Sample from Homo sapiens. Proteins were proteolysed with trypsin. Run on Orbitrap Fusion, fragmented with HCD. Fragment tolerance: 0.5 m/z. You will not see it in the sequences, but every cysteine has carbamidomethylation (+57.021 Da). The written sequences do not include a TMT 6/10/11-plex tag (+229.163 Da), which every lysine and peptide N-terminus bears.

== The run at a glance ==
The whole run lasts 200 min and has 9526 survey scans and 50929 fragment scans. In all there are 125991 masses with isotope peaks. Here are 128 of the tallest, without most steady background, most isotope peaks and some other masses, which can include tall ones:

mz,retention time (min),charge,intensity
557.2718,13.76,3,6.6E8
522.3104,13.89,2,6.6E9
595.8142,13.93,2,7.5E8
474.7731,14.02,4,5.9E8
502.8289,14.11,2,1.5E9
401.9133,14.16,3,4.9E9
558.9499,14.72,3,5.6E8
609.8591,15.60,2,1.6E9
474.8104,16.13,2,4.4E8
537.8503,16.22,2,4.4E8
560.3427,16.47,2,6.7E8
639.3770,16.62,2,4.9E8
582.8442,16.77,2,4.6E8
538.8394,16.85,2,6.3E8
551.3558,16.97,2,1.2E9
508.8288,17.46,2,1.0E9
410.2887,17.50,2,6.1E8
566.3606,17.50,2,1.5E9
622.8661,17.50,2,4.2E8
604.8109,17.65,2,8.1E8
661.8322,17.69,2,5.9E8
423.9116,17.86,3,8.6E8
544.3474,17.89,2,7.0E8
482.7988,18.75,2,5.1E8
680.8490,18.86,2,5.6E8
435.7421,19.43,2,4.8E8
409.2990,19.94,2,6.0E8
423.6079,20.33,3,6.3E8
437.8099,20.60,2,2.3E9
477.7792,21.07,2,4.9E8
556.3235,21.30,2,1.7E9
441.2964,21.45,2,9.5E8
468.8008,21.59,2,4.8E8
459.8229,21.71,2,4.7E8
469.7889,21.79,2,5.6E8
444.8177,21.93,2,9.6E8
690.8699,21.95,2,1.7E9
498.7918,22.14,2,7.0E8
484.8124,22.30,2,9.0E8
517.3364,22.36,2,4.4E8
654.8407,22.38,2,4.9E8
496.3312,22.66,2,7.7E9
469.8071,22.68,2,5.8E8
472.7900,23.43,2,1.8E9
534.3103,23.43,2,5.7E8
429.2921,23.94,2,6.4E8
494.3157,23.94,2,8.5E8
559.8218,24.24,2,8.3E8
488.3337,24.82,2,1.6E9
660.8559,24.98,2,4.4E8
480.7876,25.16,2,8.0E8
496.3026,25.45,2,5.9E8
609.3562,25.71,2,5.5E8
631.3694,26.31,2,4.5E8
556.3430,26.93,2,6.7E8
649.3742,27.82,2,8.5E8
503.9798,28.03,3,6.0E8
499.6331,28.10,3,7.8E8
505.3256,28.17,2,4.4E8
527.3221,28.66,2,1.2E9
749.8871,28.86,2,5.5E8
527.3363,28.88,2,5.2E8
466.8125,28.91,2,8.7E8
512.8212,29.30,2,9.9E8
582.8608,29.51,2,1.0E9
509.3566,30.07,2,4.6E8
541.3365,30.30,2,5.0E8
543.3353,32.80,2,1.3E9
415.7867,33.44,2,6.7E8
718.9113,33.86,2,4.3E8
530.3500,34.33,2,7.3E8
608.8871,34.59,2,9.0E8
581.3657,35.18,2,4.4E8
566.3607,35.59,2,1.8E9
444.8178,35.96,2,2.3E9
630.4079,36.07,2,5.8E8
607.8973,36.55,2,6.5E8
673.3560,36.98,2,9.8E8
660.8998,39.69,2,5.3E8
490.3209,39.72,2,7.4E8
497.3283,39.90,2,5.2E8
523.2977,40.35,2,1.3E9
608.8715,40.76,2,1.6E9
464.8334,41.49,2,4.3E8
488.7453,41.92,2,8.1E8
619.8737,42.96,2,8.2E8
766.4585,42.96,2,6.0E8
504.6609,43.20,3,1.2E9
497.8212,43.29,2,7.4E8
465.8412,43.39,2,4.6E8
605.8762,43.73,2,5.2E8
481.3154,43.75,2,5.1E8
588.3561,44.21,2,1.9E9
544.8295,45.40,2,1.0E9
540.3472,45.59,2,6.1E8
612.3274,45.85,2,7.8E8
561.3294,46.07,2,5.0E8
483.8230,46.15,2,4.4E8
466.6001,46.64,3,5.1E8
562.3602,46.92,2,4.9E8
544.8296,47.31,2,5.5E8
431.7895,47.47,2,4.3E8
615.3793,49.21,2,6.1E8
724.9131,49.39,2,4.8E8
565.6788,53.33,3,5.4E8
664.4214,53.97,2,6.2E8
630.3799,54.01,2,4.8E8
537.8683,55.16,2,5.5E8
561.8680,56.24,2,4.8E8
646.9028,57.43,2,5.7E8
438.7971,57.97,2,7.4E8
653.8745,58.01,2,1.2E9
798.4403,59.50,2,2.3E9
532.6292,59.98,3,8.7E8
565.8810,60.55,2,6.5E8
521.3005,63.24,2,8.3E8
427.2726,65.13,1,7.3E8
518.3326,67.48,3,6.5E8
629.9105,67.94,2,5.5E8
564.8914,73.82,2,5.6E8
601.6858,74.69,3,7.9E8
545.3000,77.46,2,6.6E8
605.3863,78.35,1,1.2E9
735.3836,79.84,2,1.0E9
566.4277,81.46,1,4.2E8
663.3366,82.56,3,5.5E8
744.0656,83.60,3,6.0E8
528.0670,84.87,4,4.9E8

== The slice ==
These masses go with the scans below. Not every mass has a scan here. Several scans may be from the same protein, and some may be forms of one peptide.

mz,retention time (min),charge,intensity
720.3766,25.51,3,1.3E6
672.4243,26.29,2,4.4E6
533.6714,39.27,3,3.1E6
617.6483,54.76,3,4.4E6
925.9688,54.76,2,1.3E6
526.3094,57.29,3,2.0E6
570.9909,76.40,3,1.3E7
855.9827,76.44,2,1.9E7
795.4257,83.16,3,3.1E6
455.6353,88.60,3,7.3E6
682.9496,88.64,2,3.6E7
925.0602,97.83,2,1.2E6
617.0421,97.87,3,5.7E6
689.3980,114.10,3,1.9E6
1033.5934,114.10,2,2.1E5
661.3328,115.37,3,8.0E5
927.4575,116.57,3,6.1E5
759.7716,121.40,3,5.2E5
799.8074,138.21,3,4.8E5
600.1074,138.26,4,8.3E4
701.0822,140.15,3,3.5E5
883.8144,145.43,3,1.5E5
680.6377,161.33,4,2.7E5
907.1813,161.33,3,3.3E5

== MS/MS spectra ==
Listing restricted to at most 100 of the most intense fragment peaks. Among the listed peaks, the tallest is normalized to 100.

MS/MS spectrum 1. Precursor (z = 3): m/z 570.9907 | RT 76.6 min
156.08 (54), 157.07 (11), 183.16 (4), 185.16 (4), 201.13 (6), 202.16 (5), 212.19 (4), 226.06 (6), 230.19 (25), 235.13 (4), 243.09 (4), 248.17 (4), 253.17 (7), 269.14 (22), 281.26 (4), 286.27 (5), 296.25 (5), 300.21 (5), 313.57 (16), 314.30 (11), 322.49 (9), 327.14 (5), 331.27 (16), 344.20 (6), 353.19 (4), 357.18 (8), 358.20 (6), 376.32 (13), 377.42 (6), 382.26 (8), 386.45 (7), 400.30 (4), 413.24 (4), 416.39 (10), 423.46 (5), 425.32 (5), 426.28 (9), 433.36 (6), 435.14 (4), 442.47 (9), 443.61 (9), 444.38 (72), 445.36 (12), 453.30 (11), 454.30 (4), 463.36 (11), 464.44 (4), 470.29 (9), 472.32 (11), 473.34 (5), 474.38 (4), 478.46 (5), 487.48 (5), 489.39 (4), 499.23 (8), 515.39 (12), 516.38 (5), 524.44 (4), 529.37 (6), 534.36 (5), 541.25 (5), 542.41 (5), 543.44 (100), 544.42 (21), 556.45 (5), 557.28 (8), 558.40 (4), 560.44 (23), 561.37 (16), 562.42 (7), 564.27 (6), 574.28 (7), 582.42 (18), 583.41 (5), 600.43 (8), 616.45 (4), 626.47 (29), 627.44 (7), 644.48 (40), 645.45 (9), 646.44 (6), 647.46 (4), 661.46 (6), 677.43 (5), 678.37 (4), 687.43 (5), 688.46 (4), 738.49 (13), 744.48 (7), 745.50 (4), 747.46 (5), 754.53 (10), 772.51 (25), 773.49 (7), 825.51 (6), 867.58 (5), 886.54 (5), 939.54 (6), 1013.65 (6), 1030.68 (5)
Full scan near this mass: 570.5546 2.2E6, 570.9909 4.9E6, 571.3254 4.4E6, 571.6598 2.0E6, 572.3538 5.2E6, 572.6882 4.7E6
Proposed peptides:
#1 TLVTQNSGVEALIH	high
Interpreted peaks: 156.08 is y1 | 269.14 is y2 | 331.27 is b1 | 382.26 is y3 | 413.24 is y8^2+ | 416.39 is a2 | 426.28 is b2-H2O | 444.38 is b2 | 445.36 is b2 isotope | 453.30 is y4 | 454.30 is y4 isotope | 470.29 is y9^2+ | 515.39 is a3 | 534.36 is y10^2+ | 543.44 is b3 | 544.42 is b3 isotope | 582.42 is y5 | 583.41 is y5 isotope | 626.47 is b4-H2O | 627.44 is b4-H2O isotope | 644.48 is b4 | 645.45 is b4 isotope | 738.49 is y7 | 754.53 is b5-H2O | 772.51 is b5 | 773.49 is b5 isotope | 825.51 is y8 | 886.54 is b6 | 939.54 is y9 | 1030.68 is b8

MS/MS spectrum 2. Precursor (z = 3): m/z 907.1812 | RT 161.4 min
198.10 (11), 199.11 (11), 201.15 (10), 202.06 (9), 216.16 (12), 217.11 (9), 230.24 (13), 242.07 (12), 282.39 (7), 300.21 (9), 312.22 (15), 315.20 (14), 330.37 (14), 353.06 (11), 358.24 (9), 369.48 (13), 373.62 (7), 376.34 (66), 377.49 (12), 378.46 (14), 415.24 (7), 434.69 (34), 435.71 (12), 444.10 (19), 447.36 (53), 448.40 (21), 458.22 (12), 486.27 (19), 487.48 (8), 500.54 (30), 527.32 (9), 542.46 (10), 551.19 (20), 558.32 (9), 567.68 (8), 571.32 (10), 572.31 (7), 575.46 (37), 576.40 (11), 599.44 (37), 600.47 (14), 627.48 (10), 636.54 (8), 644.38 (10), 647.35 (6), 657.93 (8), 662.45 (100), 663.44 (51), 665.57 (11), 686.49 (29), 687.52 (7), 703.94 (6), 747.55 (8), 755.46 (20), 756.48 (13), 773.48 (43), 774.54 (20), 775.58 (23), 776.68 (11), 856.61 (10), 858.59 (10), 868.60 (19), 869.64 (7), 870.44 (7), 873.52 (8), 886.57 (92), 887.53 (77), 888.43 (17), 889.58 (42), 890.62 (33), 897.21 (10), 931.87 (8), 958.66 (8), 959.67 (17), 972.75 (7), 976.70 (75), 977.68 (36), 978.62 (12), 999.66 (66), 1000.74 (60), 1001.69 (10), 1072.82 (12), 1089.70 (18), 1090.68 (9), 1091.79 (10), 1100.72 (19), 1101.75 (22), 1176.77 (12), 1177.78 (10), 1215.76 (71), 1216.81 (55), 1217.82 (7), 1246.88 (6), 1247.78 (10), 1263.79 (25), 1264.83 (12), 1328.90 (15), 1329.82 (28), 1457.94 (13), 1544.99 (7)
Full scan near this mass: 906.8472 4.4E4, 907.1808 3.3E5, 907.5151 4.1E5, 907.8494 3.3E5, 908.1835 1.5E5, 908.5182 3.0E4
Proposed peptides:
#1 QQLSSLITDLQSSISNLSQAK	high
Interpreted peaks: 330.37 is a1 | 358.24 is b1 | 376.34 is y1 | 377.49 is y1 isotope | 447.36 is y2 | 448.40 is y2 isotope | 486.27 is b2 | 500.54 is b7^2+ | 575.46 is y3 | 576.40 is y3 isotope | 599.44 is b3 | 600.47 is b3 isotope | 662.45 is y4 | 663.44 is y4 isotope | 686.49 is b4 | 755.46 is b5-H2O | 773.48 is b5 | 774.54 is b5 isotope | 775.58 is y5 | 776.68 is y5 isotope | 858.59 is a6 | 868.60 is b6-H2O | 886.57 is b6 | 889.58 is y6 | 958.66 is y7-H2O | 976.70 is y7 | 977.68 is y7 isotope | 999.66 is b7 | 1089.70 is y8 | 1090.68 is y8 isotope | 1100.72 is b8 | 1176.77 is y9 | 1177.78 is y9 isotope | 1215.76 is b9 | 1216.81 is b9 isotope | 1263.79 is y10 | 1264.83 is y10 isotope | 1328.90 is b10

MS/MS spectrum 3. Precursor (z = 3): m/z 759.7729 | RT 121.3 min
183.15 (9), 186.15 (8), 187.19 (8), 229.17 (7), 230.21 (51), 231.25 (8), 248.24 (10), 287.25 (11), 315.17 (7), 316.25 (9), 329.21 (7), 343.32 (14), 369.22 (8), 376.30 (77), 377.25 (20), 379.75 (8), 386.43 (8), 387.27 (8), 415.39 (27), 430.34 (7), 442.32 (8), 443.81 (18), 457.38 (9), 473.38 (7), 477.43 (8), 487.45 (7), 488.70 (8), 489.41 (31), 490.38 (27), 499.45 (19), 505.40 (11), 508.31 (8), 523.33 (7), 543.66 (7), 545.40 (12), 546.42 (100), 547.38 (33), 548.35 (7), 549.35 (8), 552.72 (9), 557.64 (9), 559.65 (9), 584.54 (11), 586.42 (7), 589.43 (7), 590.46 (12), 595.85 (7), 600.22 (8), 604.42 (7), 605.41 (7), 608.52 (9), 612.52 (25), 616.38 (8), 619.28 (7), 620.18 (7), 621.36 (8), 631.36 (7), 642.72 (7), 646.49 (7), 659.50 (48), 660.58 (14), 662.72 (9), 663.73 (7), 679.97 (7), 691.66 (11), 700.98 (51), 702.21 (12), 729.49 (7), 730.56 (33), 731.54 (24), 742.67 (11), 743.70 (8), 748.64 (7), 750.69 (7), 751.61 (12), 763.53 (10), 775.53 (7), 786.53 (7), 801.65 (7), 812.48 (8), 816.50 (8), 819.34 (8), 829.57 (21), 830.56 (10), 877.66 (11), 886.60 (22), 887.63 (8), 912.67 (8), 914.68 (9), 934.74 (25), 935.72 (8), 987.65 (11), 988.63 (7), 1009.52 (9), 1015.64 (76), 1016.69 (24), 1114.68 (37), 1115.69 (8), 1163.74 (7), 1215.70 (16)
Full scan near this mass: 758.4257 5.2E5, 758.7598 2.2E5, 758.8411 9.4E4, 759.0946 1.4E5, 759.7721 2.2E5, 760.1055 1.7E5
Proposed peptides:
#1 FLGPNAGEVTQGFALGIK	high
Interpreted peaks: 376.30 is y1 | 489.41 is y2 | 546.42 is y3 | 608.52 is b10^2+ | 659.50 is y4 | 660.58 is y4 isotope | 700.98 is b12^2+ | 730.56 is y5 | 751.61 is y13-H2O^2+ | 812.48 is b6-NH3 | 829.57 is b6 | 830.56 is b6 isotope | 877.66 is y6 | 886.60 is b7 | 887.63 is b7 isotope | 934.74 is y7 | 935.72 is y7 isotope | 1015.64 is b8 | 1016.69 is b8 isotope | 1114.68 is b9 | 1115.69 is b9 isotope | 1163.74 is y9 | 1215.70 is b10

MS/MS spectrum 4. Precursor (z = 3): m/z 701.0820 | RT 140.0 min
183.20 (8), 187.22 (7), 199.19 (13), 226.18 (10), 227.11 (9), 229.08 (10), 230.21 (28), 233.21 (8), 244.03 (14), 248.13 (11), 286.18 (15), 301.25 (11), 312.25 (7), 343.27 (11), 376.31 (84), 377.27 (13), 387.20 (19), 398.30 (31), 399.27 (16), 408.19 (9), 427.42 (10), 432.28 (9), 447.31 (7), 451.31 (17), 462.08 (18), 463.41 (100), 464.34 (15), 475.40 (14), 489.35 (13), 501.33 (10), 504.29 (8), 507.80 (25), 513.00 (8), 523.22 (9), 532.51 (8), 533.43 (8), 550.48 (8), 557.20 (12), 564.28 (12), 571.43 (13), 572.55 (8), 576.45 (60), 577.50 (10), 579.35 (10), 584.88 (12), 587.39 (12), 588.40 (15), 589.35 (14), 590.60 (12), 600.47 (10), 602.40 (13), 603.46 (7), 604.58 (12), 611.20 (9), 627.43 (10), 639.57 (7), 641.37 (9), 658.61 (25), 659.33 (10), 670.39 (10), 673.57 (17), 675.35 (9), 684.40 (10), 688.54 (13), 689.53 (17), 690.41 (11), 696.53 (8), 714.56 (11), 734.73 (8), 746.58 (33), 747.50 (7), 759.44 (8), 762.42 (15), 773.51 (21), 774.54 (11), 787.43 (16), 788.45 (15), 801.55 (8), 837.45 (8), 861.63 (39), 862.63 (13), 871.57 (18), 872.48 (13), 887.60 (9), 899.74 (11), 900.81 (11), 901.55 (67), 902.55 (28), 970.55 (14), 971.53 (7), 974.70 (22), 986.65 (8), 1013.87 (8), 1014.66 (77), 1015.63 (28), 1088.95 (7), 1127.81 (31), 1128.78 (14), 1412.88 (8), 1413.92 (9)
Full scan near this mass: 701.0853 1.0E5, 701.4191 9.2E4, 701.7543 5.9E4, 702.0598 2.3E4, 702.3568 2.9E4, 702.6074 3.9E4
Proposed peptides:
#1 PAPYDQLIIDGLLSK	high
Interpreted peaks: 376.31 is y1 | 377.27 is y1 isotope | 398.30 is b2 | 463.41 is y2 | 464.34 is y2 isotope | 507.80 is b7^2+ | 576.45 is y3 | 577.50 is y3 isotope | 658.61 is b4 | 689.53 is y4 | 746.58 is y5 | 747.50 is y5 isotope | 773.51 is b5 | 774.54 is b5 isotope | 861.63 is y6 | 862.63 is y6 isotope | 901.55 is b6 | 902.55 is b6 isotope | 974.70 is y7 | 986.65 is a7 | 1014.66 is b7 | 1015.63 is b7 isotope | 1127.81 is b8 | 1128.78 is b8 isotope | 1412.88 is b11

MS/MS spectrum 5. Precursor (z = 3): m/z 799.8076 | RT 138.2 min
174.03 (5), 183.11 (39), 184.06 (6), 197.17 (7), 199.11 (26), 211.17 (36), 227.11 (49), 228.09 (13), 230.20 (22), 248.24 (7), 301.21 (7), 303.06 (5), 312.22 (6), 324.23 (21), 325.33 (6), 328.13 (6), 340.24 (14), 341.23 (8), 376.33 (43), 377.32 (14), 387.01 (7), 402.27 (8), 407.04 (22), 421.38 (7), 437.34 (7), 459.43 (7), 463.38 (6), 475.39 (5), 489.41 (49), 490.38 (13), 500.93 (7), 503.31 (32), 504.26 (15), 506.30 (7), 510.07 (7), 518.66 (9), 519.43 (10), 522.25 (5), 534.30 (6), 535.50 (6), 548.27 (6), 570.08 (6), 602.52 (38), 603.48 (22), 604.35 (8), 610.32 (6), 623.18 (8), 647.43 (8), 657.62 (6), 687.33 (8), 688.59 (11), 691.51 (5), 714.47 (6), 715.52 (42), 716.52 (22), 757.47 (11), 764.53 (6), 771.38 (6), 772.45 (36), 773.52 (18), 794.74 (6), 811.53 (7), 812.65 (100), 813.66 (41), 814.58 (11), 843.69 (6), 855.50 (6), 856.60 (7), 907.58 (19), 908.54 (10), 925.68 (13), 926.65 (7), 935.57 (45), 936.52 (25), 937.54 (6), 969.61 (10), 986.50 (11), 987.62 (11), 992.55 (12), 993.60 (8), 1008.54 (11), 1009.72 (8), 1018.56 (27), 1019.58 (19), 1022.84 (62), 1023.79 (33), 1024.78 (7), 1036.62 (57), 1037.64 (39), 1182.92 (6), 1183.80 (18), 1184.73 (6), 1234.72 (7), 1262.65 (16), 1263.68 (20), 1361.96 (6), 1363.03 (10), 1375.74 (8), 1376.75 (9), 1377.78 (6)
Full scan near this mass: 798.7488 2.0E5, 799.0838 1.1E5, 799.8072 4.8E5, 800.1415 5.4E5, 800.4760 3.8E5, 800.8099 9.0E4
Proposed peptides:
#1 ATTPDGYTPELPLPLIIK	high
Interpreted peaks: 301.21 is b1 | 376.33 is y1 | 377.32 is y1 isotope | 402.27 is b2 | 407.04 is y5^2+ | 463.38 is y6^2+ | 475.39 is a3 | 489.41 is y2 | 490.38 is y2 isotope | 503.31 is b3 | 602.52 is y3 | 688.59 is b11^2+ | 715.52 is y4 or b5 | 772.45 is b6 | 773.52 is b6 isotope | 812.65 is y5 | 907.58 is a7 | 925.68 is y6 | 926.65 is y6 isotope | 935.57 is b7 | 936.52 is b7 isotope | 1008.54 is a8 | 1018.56 is b8-H2O | 1019.58 is b8-H2O isotope | 1022.84 is y7 | 1023.79 is y7 isotope | 1036.62 is b8 | 1037.64 is b8 isotope | 1262.65 is b10 | 1361.96 is y10 | 1375.74 is b11

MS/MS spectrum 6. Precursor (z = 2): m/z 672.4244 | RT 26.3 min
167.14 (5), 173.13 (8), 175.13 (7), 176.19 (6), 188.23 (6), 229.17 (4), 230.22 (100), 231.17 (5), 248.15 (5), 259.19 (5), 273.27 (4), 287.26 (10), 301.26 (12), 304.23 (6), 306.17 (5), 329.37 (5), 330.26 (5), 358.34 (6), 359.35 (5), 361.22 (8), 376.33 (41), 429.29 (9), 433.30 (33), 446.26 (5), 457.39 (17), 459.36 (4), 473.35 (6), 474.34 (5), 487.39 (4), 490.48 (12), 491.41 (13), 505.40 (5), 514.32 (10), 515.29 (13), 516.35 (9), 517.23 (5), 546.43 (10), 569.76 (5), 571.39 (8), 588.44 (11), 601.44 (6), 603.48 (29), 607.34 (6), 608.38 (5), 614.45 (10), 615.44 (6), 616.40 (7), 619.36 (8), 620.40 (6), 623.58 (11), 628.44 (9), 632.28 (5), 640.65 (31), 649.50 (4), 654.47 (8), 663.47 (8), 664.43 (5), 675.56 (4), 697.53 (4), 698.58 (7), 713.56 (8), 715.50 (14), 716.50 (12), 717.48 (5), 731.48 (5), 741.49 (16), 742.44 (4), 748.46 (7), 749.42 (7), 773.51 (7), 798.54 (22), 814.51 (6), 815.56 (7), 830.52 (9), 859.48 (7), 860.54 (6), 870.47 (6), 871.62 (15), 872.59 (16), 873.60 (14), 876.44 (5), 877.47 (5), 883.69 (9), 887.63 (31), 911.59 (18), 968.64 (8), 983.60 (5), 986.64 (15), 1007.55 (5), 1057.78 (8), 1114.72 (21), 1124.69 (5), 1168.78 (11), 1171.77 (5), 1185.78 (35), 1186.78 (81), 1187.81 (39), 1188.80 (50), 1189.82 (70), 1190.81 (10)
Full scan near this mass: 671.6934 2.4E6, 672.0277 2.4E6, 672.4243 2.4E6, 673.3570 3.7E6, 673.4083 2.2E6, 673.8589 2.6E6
Proposed peptides:
#1 IGGGGVQLGK	low
Interpreted peaks: 358.34 is y1-H2O | 376.33 is y1 | 429.29 is a3 | 433.30 is y2 | 457.39 is b3 | 514.32 is b4 | 546.43 is y3 | 571.39 is b5 | 663.47 is parent-H2O^2+ | 773.51 is y5 | 798.54 is b7 | 830.52 is y6 | 887.63 is y7 | 911.59 is b8 | 968.64 is b9 | 983.60 is y9-H2O

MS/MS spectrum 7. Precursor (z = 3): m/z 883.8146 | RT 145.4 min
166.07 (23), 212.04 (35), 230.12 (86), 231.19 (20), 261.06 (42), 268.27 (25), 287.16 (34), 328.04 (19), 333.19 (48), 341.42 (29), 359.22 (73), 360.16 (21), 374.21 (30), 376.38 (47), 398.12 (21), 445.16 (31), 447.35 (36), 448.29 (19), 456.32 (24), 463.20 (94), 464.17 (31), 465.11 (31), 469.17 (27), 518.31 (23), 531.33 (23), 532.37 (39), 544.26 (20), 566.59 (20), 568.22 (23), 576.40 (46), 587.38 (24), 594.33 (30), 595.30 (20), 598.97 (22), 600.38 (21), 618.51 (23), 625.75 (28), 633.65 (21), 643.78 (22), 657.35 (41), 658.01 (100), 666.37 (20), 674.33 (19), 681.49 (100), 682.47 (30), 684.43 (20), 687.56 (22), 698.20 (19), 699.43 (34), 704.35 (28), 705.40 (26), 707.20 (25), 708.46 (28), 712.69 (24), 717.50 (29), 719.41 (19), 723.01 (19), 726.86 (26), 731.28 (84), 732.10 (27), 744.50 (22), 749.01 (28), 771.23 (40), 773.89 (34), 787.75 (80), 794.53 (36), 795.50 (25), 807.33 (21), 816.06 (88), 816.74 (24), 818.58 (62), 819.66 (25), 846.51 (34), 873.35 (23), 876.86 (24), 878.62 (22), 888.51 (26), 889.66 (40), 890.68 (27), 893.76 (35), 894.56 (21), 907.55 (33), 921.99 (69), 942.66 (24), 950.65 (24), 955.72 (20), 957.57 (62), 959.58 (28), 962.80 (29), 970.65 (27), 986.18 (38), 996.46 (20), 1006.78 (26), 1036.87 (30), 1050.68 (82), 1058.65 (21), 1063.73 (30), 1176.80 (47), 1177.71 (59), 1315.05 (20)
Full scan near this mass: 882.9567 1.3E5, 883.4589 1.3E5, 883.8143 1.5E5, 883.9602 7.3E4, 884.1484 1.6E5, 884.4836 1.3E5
Proposed peptides:
#1 EPPQLVLGLHFLGPNAGEVTQGF	high
Interpreted peaks: 166.07 is y1 | 333.19 is y3-H2O | 359.22 is b1 | 360.16 is b1 isotope | 456.32 is b2 | 657.35 is b10^2+ | 681.49 is b4 | 682.47 is b4 isotope | 719.41 is y7-H2O | 731.28 is b11^2+ | 787.75 is b12^2+ | 794.53 is b5 | 816.06 is b13^2+ | 921.99 is b15^2+ | 1006.78 is b7 | 1063.73 is b8 | 1176.80 is b9

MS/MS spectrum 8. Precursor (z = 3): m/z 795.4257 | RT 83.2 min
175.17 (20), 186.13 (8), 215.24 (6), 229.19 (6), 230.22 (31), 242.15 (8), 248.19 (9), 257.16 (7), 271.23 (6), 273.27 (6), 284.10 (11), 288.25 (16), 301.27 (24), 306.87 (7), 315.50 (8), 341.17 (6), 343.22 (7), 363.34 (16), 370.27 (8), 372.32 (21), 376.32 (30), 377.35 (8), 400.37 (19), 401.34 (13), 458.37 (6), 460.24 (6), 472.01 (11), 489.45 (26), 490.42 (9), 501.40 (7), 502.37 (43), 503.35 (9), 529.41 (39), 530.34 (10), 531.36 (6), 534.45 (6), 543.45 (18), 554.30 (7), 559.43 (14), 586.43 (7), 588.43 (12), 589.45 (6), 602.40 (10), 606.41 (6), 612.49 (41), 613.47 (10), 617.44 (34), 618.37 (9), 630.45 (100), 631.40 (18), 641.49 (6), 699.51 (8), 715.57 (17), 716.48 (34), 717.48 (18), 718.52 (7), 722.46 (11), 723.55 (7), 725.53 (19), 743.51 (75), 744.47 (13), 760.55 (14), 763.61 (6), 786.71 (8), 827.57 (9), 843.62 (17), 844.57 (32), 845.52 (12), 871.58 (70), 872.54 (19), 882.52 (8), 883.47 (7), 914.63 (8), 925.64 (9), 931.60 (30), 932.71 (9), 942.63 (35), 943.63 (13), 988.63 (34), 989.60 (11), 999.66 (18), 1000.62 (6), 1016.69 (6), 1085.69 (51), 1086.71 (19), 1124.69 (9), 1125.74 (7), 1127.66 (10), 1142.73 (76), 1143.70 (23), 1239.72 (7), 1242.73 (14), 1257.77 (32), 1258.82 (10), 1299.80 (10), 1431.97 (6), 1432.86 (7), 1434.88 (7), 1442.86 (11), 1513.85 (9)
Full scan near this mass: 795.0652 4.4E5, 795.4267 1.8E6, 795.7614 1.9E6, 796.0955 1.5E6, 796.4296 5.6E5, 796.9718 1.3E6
Proposed peptides:
#1 AVETLQAGQDGPGSQVDTLLR	high
Interpreted peaks: 175.17 is y1 | 271.23 is y2-NH3 | 273.27 is a1 | 288.25 is y2 | 301.27 is b1 | 372.32 is a2 | 400.37 is b2 | 401.34 is y3 | 472.01 is b7^2+ | 501.40 is a3 | 502.37 is y4 | 503.35 is y4 isotope | 529.41 is b3 | 530.34 is b3 isotope | 534.45 is y10-H2O^2+ | 543.45 is y10^2+ | 612.49 is b4-H2O | 613.47 is b4-H2O isotope | 617.44 is y5 | 618.37 is y5 isotope | 630.45 is b4 | 631.40 is b4 isotope | 641.49 is b11-H2O^2+ | 715.57 is a5 | 716.48 is y6 | 717.48 is y6 isotope | 725.53 is b5-H2O | 743.51 is b5 | 744.47 is b5 isotope | 827.57 is y7-NH3 | 843.62 is a6 | 844.57 is y7 | 845.52 is y7 isotope | 871.58 is b6 | 872.54 is b6 isotope | 925.64 is b7-NH3 | 931.60 is y8 | 932.71 is y8 isotope | 942.63 is b7 | 943.63 is b7 isotope | 988.63 is y9 | 989.60 is y9 isotope | 999.66 is b8 | 1000.62 is b8 isotope | 1085.69 is y10 | 1086.71 is y10 isotope | 1124.69 is y11-H2O | 1125.74 is y11-H2O isotope | 1127.66 is b9 | 1142.73 is y11 | 1143.70 is y11 isotope | 1239.72 is y12-H2O | 1242.73 is b10 | 1257.77 is y12 | 1258.82 is y12 isotope | 1299.80 is b11 | 1442.86 is y14 | 1513.85 is y15

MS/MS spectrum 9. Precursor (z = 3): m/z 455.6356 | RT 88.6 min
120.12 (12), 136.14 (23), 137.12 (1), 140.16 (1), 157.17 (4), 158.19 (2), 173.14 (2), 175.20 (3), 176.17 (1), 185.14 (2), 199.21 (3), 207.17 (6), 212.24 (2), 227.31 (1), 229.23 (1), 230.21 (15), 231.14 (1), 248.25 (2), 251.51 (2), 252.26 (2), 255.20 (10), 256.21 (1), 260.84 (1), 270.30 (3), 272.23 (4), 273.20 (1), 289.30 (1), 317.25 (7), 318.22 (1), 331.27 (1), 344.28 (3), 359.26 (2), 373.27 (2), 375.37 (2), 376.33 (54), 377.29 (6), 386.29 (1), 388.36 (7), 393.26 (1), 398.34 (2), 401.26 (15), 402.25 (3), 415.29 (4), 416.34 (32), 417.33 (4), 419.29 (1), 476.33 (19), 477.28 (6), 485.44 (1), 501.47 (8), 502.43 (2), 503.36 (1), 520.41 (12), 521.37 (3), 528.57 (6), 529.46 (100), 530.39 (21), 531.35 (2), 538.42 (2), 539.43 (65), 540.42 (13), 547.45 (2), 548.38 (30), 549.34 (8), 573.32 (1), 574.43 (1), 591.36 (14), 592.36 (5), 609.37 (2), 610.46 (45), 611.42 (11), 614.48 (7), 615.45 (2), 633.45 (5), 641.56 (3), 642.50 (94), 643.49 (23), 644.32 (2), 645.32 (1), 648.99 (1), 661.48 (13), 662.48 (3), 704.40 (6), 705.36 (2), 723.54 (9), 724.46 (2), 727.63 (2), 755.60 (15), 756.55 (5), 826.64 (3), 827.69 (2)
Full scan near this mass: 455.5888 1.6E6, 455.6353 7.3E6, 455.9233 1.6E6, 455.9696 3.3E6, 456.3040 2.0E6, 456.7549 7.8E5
Proposed peptides:
#1 SVLLLAYK	high
Interpreted peaks: 136.14 is Imm-Y | 270.30 is y2^2+ | 317.25 is b1 | 376.33 is y1 | 377.29 is y1 isotope | 388.36 is a2 | 416.34 is b2 | 417.33 is b2 isotope | 501.47 is a3 | 529.46 is b3 | 530.39 is b3 isotope | 539.43 is y2 | 540.42 is y2 isotope | 610.46 is y3 | 611.42 is y3 isotope | 642.50 is b4 | 643.49 is b4 isotope | 723.54 is y4 | 724.46 is y4 isotope | 755.60 is b5 | 756.55 is b5 isotope | 826.64 is b6 | 827.69 is b6 isotope

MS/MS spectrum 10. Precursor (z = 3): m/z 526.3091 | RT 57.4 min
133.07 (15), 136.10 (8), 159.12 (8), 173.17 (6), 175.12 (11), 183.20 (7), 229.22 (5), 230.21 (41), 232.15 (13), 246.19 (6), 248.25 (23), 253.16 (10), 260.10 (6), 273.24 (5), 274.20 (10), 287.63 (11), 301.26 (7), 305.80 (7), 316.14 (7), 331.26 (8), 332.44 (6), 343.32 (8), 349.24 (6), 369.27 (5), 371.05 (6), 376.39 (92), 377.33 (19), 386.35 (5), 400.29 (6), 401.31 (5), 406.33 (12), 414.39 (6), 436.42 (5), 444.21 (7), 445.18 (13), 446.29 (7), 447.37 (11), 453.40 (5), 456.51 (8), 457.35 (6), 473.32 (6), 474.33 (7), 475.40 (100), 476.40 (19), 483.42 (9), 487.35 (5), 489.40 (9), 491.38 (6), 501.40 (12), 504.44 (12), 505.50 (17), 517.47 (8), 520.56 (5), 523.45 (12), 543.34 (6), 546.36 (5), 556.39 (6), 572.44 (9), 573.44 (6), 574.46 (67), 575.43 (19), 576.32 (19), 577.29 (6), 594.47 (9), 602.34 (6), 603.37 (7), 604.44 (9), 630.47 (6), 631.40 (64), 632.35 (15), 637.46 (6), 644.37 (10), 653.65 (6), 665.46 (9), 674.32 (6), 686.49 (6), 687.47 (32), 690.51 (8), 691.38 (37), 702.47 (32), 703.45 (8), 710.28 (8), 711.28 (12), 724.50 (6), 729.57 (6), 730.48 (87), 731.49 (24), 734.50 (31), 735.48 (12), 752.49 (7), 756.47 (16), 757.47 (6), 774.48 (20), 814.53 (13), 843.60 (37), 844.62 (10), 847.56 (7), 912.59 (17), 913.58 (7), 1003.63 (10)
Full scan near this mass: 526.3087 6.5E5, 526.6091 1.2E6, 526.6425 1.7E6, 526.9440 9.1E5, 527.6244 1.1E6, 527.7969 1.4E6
Proposed peptides:
#1 TNEGVLCVVK	high
Interpreted peaks: 331.26 is b1 | 376.39 is y1 | 377.33 is y1 isotope | 475.40 is y2 | 476.40 is y2 isotope | 546.36 is a3 | 574.46 is y3 | 575.43 is y3 isotope | 631.40 is b4 | 632.35 is b4 isotope | 730.48 is b5 | 731.49 is b5 isotope | 734.50 is y4 | 735.48 is y4 isotope | 843.60 is b6 | 844.62 is b6 isotope | 847.56 is y5 | 1003.63 is b7 or y7

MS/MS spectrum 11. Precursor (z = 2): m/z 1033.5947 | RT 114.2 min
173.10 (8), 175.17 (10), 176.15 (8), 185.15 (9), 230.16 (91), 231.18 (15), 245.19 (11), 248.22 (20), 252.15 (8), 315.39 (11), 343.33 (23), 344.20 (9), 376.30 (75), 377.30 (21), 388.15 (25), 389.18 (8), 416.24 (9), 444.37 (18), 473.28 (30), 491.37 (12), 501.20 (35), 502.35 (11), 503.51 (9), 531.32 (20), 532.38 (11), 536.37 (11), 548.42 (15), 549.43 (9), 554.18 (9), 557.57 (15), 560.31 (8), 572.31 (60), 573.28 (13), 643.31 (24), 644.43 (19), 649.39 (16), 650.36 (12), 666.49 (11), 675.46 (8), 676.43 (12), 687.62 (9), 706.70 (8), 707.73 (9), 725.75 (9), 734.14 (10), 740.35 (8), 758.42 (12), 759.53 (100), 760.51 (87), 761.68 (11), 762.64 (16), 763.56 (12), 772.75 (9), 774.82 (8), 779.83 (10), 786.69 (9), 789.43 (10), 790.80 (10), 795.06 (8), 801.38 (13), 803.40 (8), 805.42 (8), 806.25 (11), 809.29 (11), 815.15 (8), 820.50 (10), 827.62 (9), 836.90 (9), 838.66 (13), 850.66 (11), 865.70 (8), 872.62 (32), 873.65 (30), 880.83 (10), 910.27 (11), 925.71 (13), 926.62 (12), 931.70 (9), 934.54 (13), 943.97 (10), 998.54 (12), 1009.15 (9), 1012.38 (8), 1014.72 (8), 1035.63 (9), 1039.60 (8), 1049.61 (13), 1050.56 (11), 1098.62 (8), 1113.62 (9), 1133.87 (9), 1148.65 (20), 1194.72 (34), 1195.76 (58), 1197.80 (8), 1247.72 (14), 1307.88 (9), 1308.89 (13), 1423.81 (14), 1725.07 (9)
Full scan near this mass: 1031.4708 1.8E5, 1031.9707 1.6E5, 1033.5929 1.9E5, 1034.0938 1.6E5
Proposed peptides:
#1 LTSLDIPATYLTGDK	high
Interpreted peaks: 315.39 is a1 | 343.33 is b1 | 376.30 is y1 | 377.30 is y1 isotope | 444.37 is b2 | 491.37 is y2 | 531.32 is b3 or y3-NH3 | 548.42 is y3 | 644.43 is b4 | 649.39 is y4 | 759.53 is b5 | 762.64 is y5 | 872.62 is b6 | 925.71 is y6 | 1194.72 is y9 | 1307.88 is y10

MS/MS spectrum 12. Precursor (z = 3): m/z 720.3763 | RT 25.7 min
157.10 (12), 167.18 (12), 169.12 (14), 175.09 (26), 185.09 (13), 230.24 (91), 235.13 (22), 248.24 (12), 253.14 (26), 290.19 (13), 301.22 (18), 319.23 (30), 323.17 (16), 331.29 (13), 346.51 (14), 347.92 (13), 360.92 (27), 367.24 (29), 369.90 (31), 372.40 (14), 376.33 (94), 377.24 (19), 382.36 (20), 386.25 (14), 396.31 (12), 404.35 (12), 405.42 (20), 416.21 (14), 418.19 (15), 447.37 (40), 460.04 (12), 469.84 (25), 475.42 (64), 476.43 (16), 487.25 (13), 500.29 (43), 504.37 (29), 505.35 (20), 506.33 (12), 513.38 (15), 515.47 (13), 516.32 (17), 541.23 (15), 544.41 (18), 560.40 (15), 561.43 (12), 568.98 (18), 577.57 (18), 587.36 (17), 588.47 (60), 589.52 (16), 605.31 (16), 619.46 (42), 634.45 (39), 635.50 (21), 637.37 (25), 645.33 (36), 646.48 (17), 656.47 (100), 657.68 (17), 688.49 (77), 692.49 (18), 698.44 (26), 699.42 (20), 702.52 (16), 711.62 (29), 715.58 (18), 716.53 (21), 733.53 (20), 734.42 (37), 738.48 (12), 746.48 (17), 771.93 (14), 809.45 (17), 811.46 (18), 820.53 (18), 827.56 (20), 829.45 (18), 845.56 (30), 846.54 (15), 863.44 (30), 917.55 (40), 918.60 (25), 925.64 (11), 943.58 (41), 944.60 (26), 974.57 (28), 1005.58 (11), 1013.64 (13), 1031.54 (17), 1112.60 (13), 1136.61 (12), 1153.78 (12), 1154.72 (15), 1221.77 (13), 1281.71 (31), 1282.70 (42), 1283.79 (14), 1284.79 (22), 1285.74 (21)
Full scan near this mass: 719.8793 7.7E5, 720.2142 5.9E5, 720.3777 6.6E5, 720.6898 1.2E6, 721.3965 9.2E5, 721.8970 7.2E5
Proposed peptides:
#1 AAQHTAESECEQLVK	high
Interpreted peaks: 301.22 is b1 | 319.23 is b4^2+ | 369.90 is b5^2+ | 376.33 is y1 | 377.24 is y1 isotope | 405.42 is b6^2+ | 469.84 is b7^2+ | 475.42 is y2 | 476.43 is y2 isotope | 500.29 is b3 | 513.38 is b8^2+ | 568.98 is b9-H2O^2+ | 588.47 is y3 | 589.52 is y3 isotope | 637.37 is b4 | 711.62 is y10^2+ | 716.53 is y4 | 738.48 is b5 | 809.45 is b6 | 827.56 is y5-H2O | 845.56 is y5 | 846.54 is y5 isotope | 1005.58 is y6 | 1136.61 is b9-H2O

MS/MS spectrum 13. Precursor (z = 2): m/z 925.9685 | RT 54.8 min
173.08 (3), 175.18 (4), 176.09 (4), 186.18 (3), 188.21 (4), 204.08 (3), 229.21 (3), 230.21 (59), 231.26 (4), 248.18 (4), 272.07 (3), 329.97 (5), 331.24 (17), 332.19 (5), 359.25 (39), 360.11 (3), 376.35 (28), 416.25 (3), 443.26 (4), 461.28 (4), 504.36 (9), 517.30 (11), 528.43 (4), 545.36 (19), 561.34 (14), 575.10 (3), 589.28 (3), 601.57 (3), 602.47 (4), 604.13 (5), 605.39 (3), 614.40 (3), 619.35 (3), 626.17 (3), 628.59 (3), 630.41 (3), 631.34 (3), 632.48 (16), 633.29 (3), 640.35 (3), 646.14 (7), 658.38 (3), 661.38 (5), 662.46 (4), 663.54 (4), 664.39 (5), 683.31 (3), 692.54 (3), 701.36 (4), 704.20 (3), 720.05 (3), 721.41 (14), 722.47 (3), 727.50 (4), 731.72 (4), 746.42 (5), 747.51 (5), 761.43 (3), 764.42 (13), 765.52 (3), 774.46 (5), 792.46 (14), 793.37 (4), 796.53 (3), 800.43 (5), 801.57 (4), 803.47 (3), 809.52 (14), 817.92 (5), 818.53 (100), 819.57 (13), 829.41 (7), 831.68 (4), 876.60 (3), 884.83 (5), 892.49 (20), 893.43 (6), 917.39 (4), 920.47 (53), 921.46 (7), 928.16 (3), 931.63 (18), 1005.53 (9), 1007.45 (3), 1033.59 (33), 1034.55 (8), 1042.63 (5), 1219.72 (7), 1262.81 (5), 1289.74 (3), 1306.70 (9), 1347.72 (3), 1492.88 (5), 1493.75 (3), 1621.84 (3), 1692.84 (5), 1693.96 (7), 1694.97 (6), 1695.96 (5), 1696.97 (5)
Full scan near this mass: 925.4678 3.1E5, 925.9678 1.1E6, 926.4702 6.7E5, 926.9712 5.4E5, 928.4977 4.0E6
Proposed peptides:
#1 EWSCQLPCGQK	high
Interpreted peaks: 331.24 is a1 | 359.25 is b1 | 360.11 is b1 isotope | 376.35 is y1 | 504.36 is y2 | 517.30 is a2 | 545.36 is b2 | 561.34 is y3 | 614.40 is b3-H2O | 632.48 is b3 | 633.29 is b3 isotope | 721.41 is y4 | 722.47 is y4 isotope | 764.42 is a4 | 774.46 is b4-H2O | 792.46 is b4 | 793.37 is b4 isotope | 818.53 is y5 | 819.57 is y5 isotope | 892.49 is a5 | 920.47 is b5 | 921.46 is b5 isotope | 931.63 is y6 | 1005.53 is a6 | 1033.59 is b6 | 1034.55 is b6 isotope | 1042.63 is y7-NH3 | 1219.72 is y8 | 1289.74 is y9-NH3 | 1306.70 is y9 | 1347.72 is b9 | 1492.88 is y10 | 1493.75 is y10 isotope

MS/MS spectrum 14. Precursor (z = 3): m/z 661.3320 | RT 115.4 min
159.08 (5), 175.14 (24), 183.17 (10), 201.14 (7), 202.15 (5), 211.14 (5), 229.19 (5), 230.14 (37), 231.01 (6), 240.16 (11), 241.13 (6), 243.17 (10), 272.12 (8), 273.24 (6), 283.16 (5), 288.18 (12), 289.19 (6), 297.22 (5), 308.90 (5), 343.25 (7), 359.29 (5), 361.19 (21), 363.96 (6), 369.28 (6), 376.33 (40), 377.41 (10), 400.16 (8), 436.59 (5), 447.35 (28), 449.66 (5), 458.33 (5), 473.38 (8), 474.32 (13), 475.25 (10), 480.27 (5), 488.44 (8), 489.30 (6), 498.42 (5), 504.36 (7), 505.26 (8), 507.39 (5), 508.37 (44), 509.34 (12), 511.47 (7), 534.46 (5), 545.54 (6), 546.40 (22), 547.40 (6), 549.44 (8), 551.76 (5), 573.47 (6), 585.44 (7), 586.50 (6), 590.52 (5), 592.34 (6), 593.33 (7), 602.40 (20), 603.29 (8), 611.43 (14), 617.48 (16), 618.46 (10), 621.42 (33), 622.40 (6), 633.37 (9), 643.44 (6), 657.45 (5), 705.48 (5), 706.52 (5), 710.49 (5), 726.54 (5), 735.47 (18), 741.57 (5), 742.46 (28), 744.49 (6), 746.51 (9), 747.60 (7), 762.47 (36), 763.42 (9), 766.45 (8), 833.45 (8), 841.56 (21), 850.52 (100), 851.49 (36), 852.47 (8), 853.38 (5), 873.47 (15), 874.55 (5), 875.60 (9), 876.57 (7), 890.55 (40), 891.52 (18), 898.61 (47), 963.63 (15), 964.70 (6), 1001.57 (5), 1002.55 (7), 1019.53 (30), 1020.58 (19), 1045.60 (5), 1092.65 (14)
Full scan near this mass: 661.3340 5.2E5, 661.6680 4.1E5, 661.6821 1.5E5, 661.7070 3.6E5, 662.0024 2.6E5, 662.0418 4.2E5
Proposed peptides:
#1 MFINDLEQCQWIR	high
Interpreted peaks: 159.08 is Imm-W | 175.14 is y1 | 288.18 is y2 | 361.19 is b1 | 474.32 is y3 | 508.37 is b2 | 509.34 is b2 isotope | 602.40 is y4 | 603.29 is y4 isotope | 621.42 is b3 | 622.40 is b3 isotope | 735.47 is b4 | 762.47 is y5 | 763.42 is y5 isotope | 833.45 is b5-NH3 | 850.52 is b5 | 851.49 is b5 isotope | 873.47 is y6-NH3 | 874.55 is y6-NH3 isotope | 890.55 is y6 | 891.52 is y6 isotope | 963.63 is b6 | 964.70 is b6 isotope | 1001.57 is y7-H2O | 1019.53 is y7 | 1020.58 is y7 isotope | 1092.65 is b7

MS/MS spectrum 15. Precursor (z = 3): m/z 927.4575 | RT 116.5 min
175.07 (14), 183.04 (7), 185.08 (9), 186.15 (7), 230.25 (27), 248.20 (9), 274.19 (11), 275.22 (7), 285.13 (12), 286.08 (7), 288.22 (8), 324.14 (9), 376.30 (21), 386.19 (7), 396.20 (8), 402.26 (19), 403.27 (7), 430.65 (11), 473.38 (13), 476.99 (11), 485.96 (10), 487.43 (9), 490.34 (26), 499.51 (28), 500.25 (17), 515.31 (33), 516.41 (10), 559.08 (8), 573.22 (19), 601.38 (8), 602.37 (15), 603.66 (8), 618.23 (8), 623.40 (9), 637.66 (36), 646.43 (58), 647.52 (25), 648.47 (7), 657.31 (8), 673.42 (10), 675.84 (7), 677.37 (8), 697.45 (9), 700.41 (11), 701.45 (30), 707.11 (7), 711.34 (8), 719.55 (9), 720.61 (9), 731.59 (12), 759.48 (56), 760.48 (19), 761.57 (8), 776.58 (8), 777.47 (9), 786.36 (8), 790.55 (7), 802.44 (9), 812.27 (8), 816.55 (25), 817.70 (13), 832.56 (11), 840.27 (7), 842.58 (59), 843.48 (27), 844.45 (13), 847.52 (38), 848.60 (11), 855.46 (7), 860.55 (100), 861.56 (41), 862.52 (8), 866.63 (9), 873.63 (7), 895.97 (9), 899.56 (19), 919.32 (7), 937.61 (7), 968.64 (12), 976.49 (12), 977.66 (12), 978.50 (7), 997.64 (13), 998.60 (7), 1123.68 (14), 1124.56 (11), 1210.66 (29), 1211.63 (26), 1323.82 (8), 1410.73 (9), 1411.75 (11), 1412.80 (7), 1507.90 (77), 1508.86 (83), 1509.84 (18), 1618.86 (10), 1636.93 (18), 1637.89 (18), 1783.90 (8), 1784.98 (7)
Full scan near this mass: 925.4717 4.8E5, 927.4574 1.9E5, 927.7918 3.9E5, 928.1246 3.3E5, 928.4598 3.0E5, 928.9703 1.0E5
Proposed peptides:
#1 GDIMITHFEPSISFEGLCNEVR	high
Interpreted peaks: 175.07 is y1 | 274.19 is y2 | 386.19 is y3-NH3 | 402.26 is b2 | 487.43 is a3 | 499.51 is b7^2+ | 500.25 is y4-NH3 | 515.31 is b3 | 516.41 is b3 isotope | 573.22 is b8^2+ | 637.66 is b9^2+ | 646.43 is b4 | 647.52 is b4 isotope | 677.37 is y5 | 759.48 is b5 | 760.48 is b5 isotope | 790.55 is y6 | 832.56 is a6 or y21^3+ | 842.58 is b6-H2O | 843.48 is b6-H2O isotope | 847.52 is y7 | 848.60 is y7 isotope | 860.55 is b6 | 861.56 is b6 isotope | 976.49 is y8 | 997.64 is b7 | 998.60 is b7 isotope | 1123.68 is y9 | 1124.56 is y9 isotope | 1210.66 is y10 | 1211.63 is y10 isotope | 1323.82 is y11 | 1410.73 is y12 | 1507.90 is y13 | 1508.86 is y13 isotope | 1618.86 is y14-H2O | 1636.93 is y14 | 1637.89 is y14 isotope | 1783.90 is y15 | 1784.98 is y15 isotope

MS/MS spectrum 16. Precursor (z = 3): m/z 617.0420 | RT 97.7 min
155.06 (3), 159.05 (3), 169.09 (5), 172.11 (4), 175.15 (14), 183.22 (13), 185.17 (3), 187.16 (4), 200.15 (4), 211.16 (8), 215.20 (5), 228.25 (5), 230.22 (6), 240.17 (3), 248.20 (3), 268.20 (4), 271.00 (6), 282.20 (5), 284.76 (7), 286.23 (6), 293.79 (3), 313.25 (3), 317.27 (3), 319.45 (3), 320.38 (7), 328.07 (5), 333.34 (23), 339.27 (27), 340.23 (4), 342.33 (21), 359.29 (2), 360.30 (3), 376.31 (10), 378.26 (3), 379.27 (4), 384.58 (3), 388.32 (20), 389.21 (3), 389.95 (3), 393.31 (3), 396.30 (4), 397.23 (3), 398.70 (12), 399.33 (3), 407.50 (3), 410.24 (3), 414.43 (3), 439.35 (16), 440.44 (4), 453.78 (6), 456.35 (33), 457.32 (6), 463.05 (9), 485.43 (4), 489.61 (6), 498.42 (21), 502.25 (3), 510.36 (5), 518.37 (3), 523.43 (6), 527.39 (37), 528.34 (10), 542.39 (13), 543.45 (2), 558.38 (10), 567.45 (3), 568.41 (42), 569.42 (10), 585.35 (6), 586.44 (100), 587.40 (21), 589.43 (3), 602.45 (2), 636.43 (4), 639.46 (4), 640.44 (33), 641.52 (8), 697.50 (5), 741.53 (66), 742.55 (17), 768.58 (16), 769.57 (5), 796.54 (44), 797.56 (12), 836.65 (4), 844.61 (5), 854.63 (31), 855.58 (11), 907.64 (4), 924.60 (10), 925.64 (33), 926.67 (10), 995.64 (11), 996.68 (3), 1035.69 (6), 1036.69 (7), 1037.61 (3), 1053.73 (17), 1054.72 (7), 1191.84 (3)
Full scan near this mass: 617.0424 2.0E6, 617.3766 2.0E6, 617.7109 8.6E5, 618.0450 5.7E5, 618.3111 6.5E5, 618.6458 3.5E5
Proposed peptides:
#1 SAPTPIQALTLAPAIR	high
Interpreted peaks: 175.15 is y1 | 317.27 is b1 | 342.33 is y3-NH3 or b5^2+ | 359.29 is y3 | 360.30 is a2 | 388.32 is b2 | 389.21 is b2 isotope | 439.35 is y4-NH3 | 440.44 is y4-NH3 isotope | 456.35 is y4 | 463.05 is b7^2+ or y9^2+ | 485.43 is b3 | 498.42 is b8^2+ | 510.36 is y5-NH3 | 527.39 is y5 | 528.34 is y5 isotope | 558.38 is a4 | 568.41 is b4-H2O | 569.42 is b4-H2O isotope | 586.44 is b4 | 587.40 is b4 isotope | 640.44 is y6 | 641.52 is y6 isotope | 697.50 is b12^2+ | 741.53 is y7 | 742.55 is y7 isotope | 768.58 is a6 | 796.54 is b6 | 797.56 is b6 isotope | 854.63 is y8 | 855.58 is y8 isotope | 924.60 is b7 | 925.64 is y9 | 926.67 is y9 isotope | 995.64 is b8 | 996.68 is b8 isotope | 1053.73 is y10 | 1054.72 is y10 isotope

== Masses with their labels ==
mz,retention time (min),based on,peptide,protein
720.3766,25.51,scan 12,AAQHTAESECEQLVK,NUMA1
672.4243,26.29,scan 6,IGGGGVQLGK (uncertain),"DSC2, if the peptide is right"
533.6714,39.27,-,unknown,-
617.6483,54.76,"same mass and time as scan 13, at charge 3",EWSCQLPCGQK,NFXL1
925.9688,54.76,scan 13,EWSCQLPCGQK,NFXL1
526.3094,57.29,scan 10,TNEGVLCVVK,DSC2 (or a close relative)
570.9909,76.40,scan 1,TLVTQNSGVEALIH,JUP
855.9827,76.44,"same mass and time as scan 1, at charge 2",TLVTQNSGVEALIH,JUP
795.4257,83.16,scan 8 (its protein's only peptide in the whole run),AVETLQAGQDGPGSQVDTLLR,FLYWCH1 (rests on one peptide)
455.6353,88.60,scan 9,SVLLLAYK,DDB1
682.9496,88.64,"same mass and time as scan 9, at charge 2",SVLLLAYK,DDB1
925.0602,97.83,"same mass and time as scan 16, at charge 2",SAPTPIQALTLAPAIR,DDX24
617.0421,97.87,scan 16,SAPTPIQALTLAPAIR,DDX24
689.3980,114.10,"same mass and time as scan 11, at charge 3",LTSLDIPATYLTGDK,BLM
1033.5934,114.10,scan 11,LTSLDIPATYLTGDK,BLM
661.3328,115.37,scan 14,MFINDLEQCQWIR,OGDH
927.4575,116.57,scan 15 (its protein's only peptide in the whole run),GDIMITHFEPSISFEGLCNEVR,PRKCI (rests on one peptide)
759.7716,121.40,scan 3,FLGPNAGEVTQGFALGIK,TXNRD2
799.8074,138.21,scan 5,ATTPDGYTPELPLPLIIK,DSC2
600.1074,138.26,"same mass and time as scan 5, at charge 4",ATTPDGYTPELPLPLIIK,DSC2
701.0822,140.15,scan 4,PAPYDQLIIDGLLSK,PIAS4
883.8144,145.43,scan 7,EPPQLVLGLHFLGPNAGEVTQGF,TXNRD2
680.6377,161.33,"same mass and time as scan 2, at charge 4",QQLSSLITDLQSSISNLSQAK,NUMA1
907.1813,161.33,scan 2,QQLSSLITDLQSSISNLSQAK,NUMA1

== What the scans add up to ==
- Scans 2 and 12: 2 peptides of Nuclear mitotic apparatus protein 1 (NUMA1, Q14980). These scans cover residues 462-482 and 794-808 of its 2115 residues.
- Scans 3 and 7: 2 peptides of Thioredoxin reductase 2, mitochondrial (TXNRD2, Q9NNW7). These scans cover residues 455-482 of its 524 residues.
- Scans 5 and 10: 2 peptides of Desmocollin-2 (DSC2, Q02487). These scans cover residues 215-232 and 412-421 of its 901 residues. 1 of the peptides could also come from a close relative. Scan 6 may belong here too.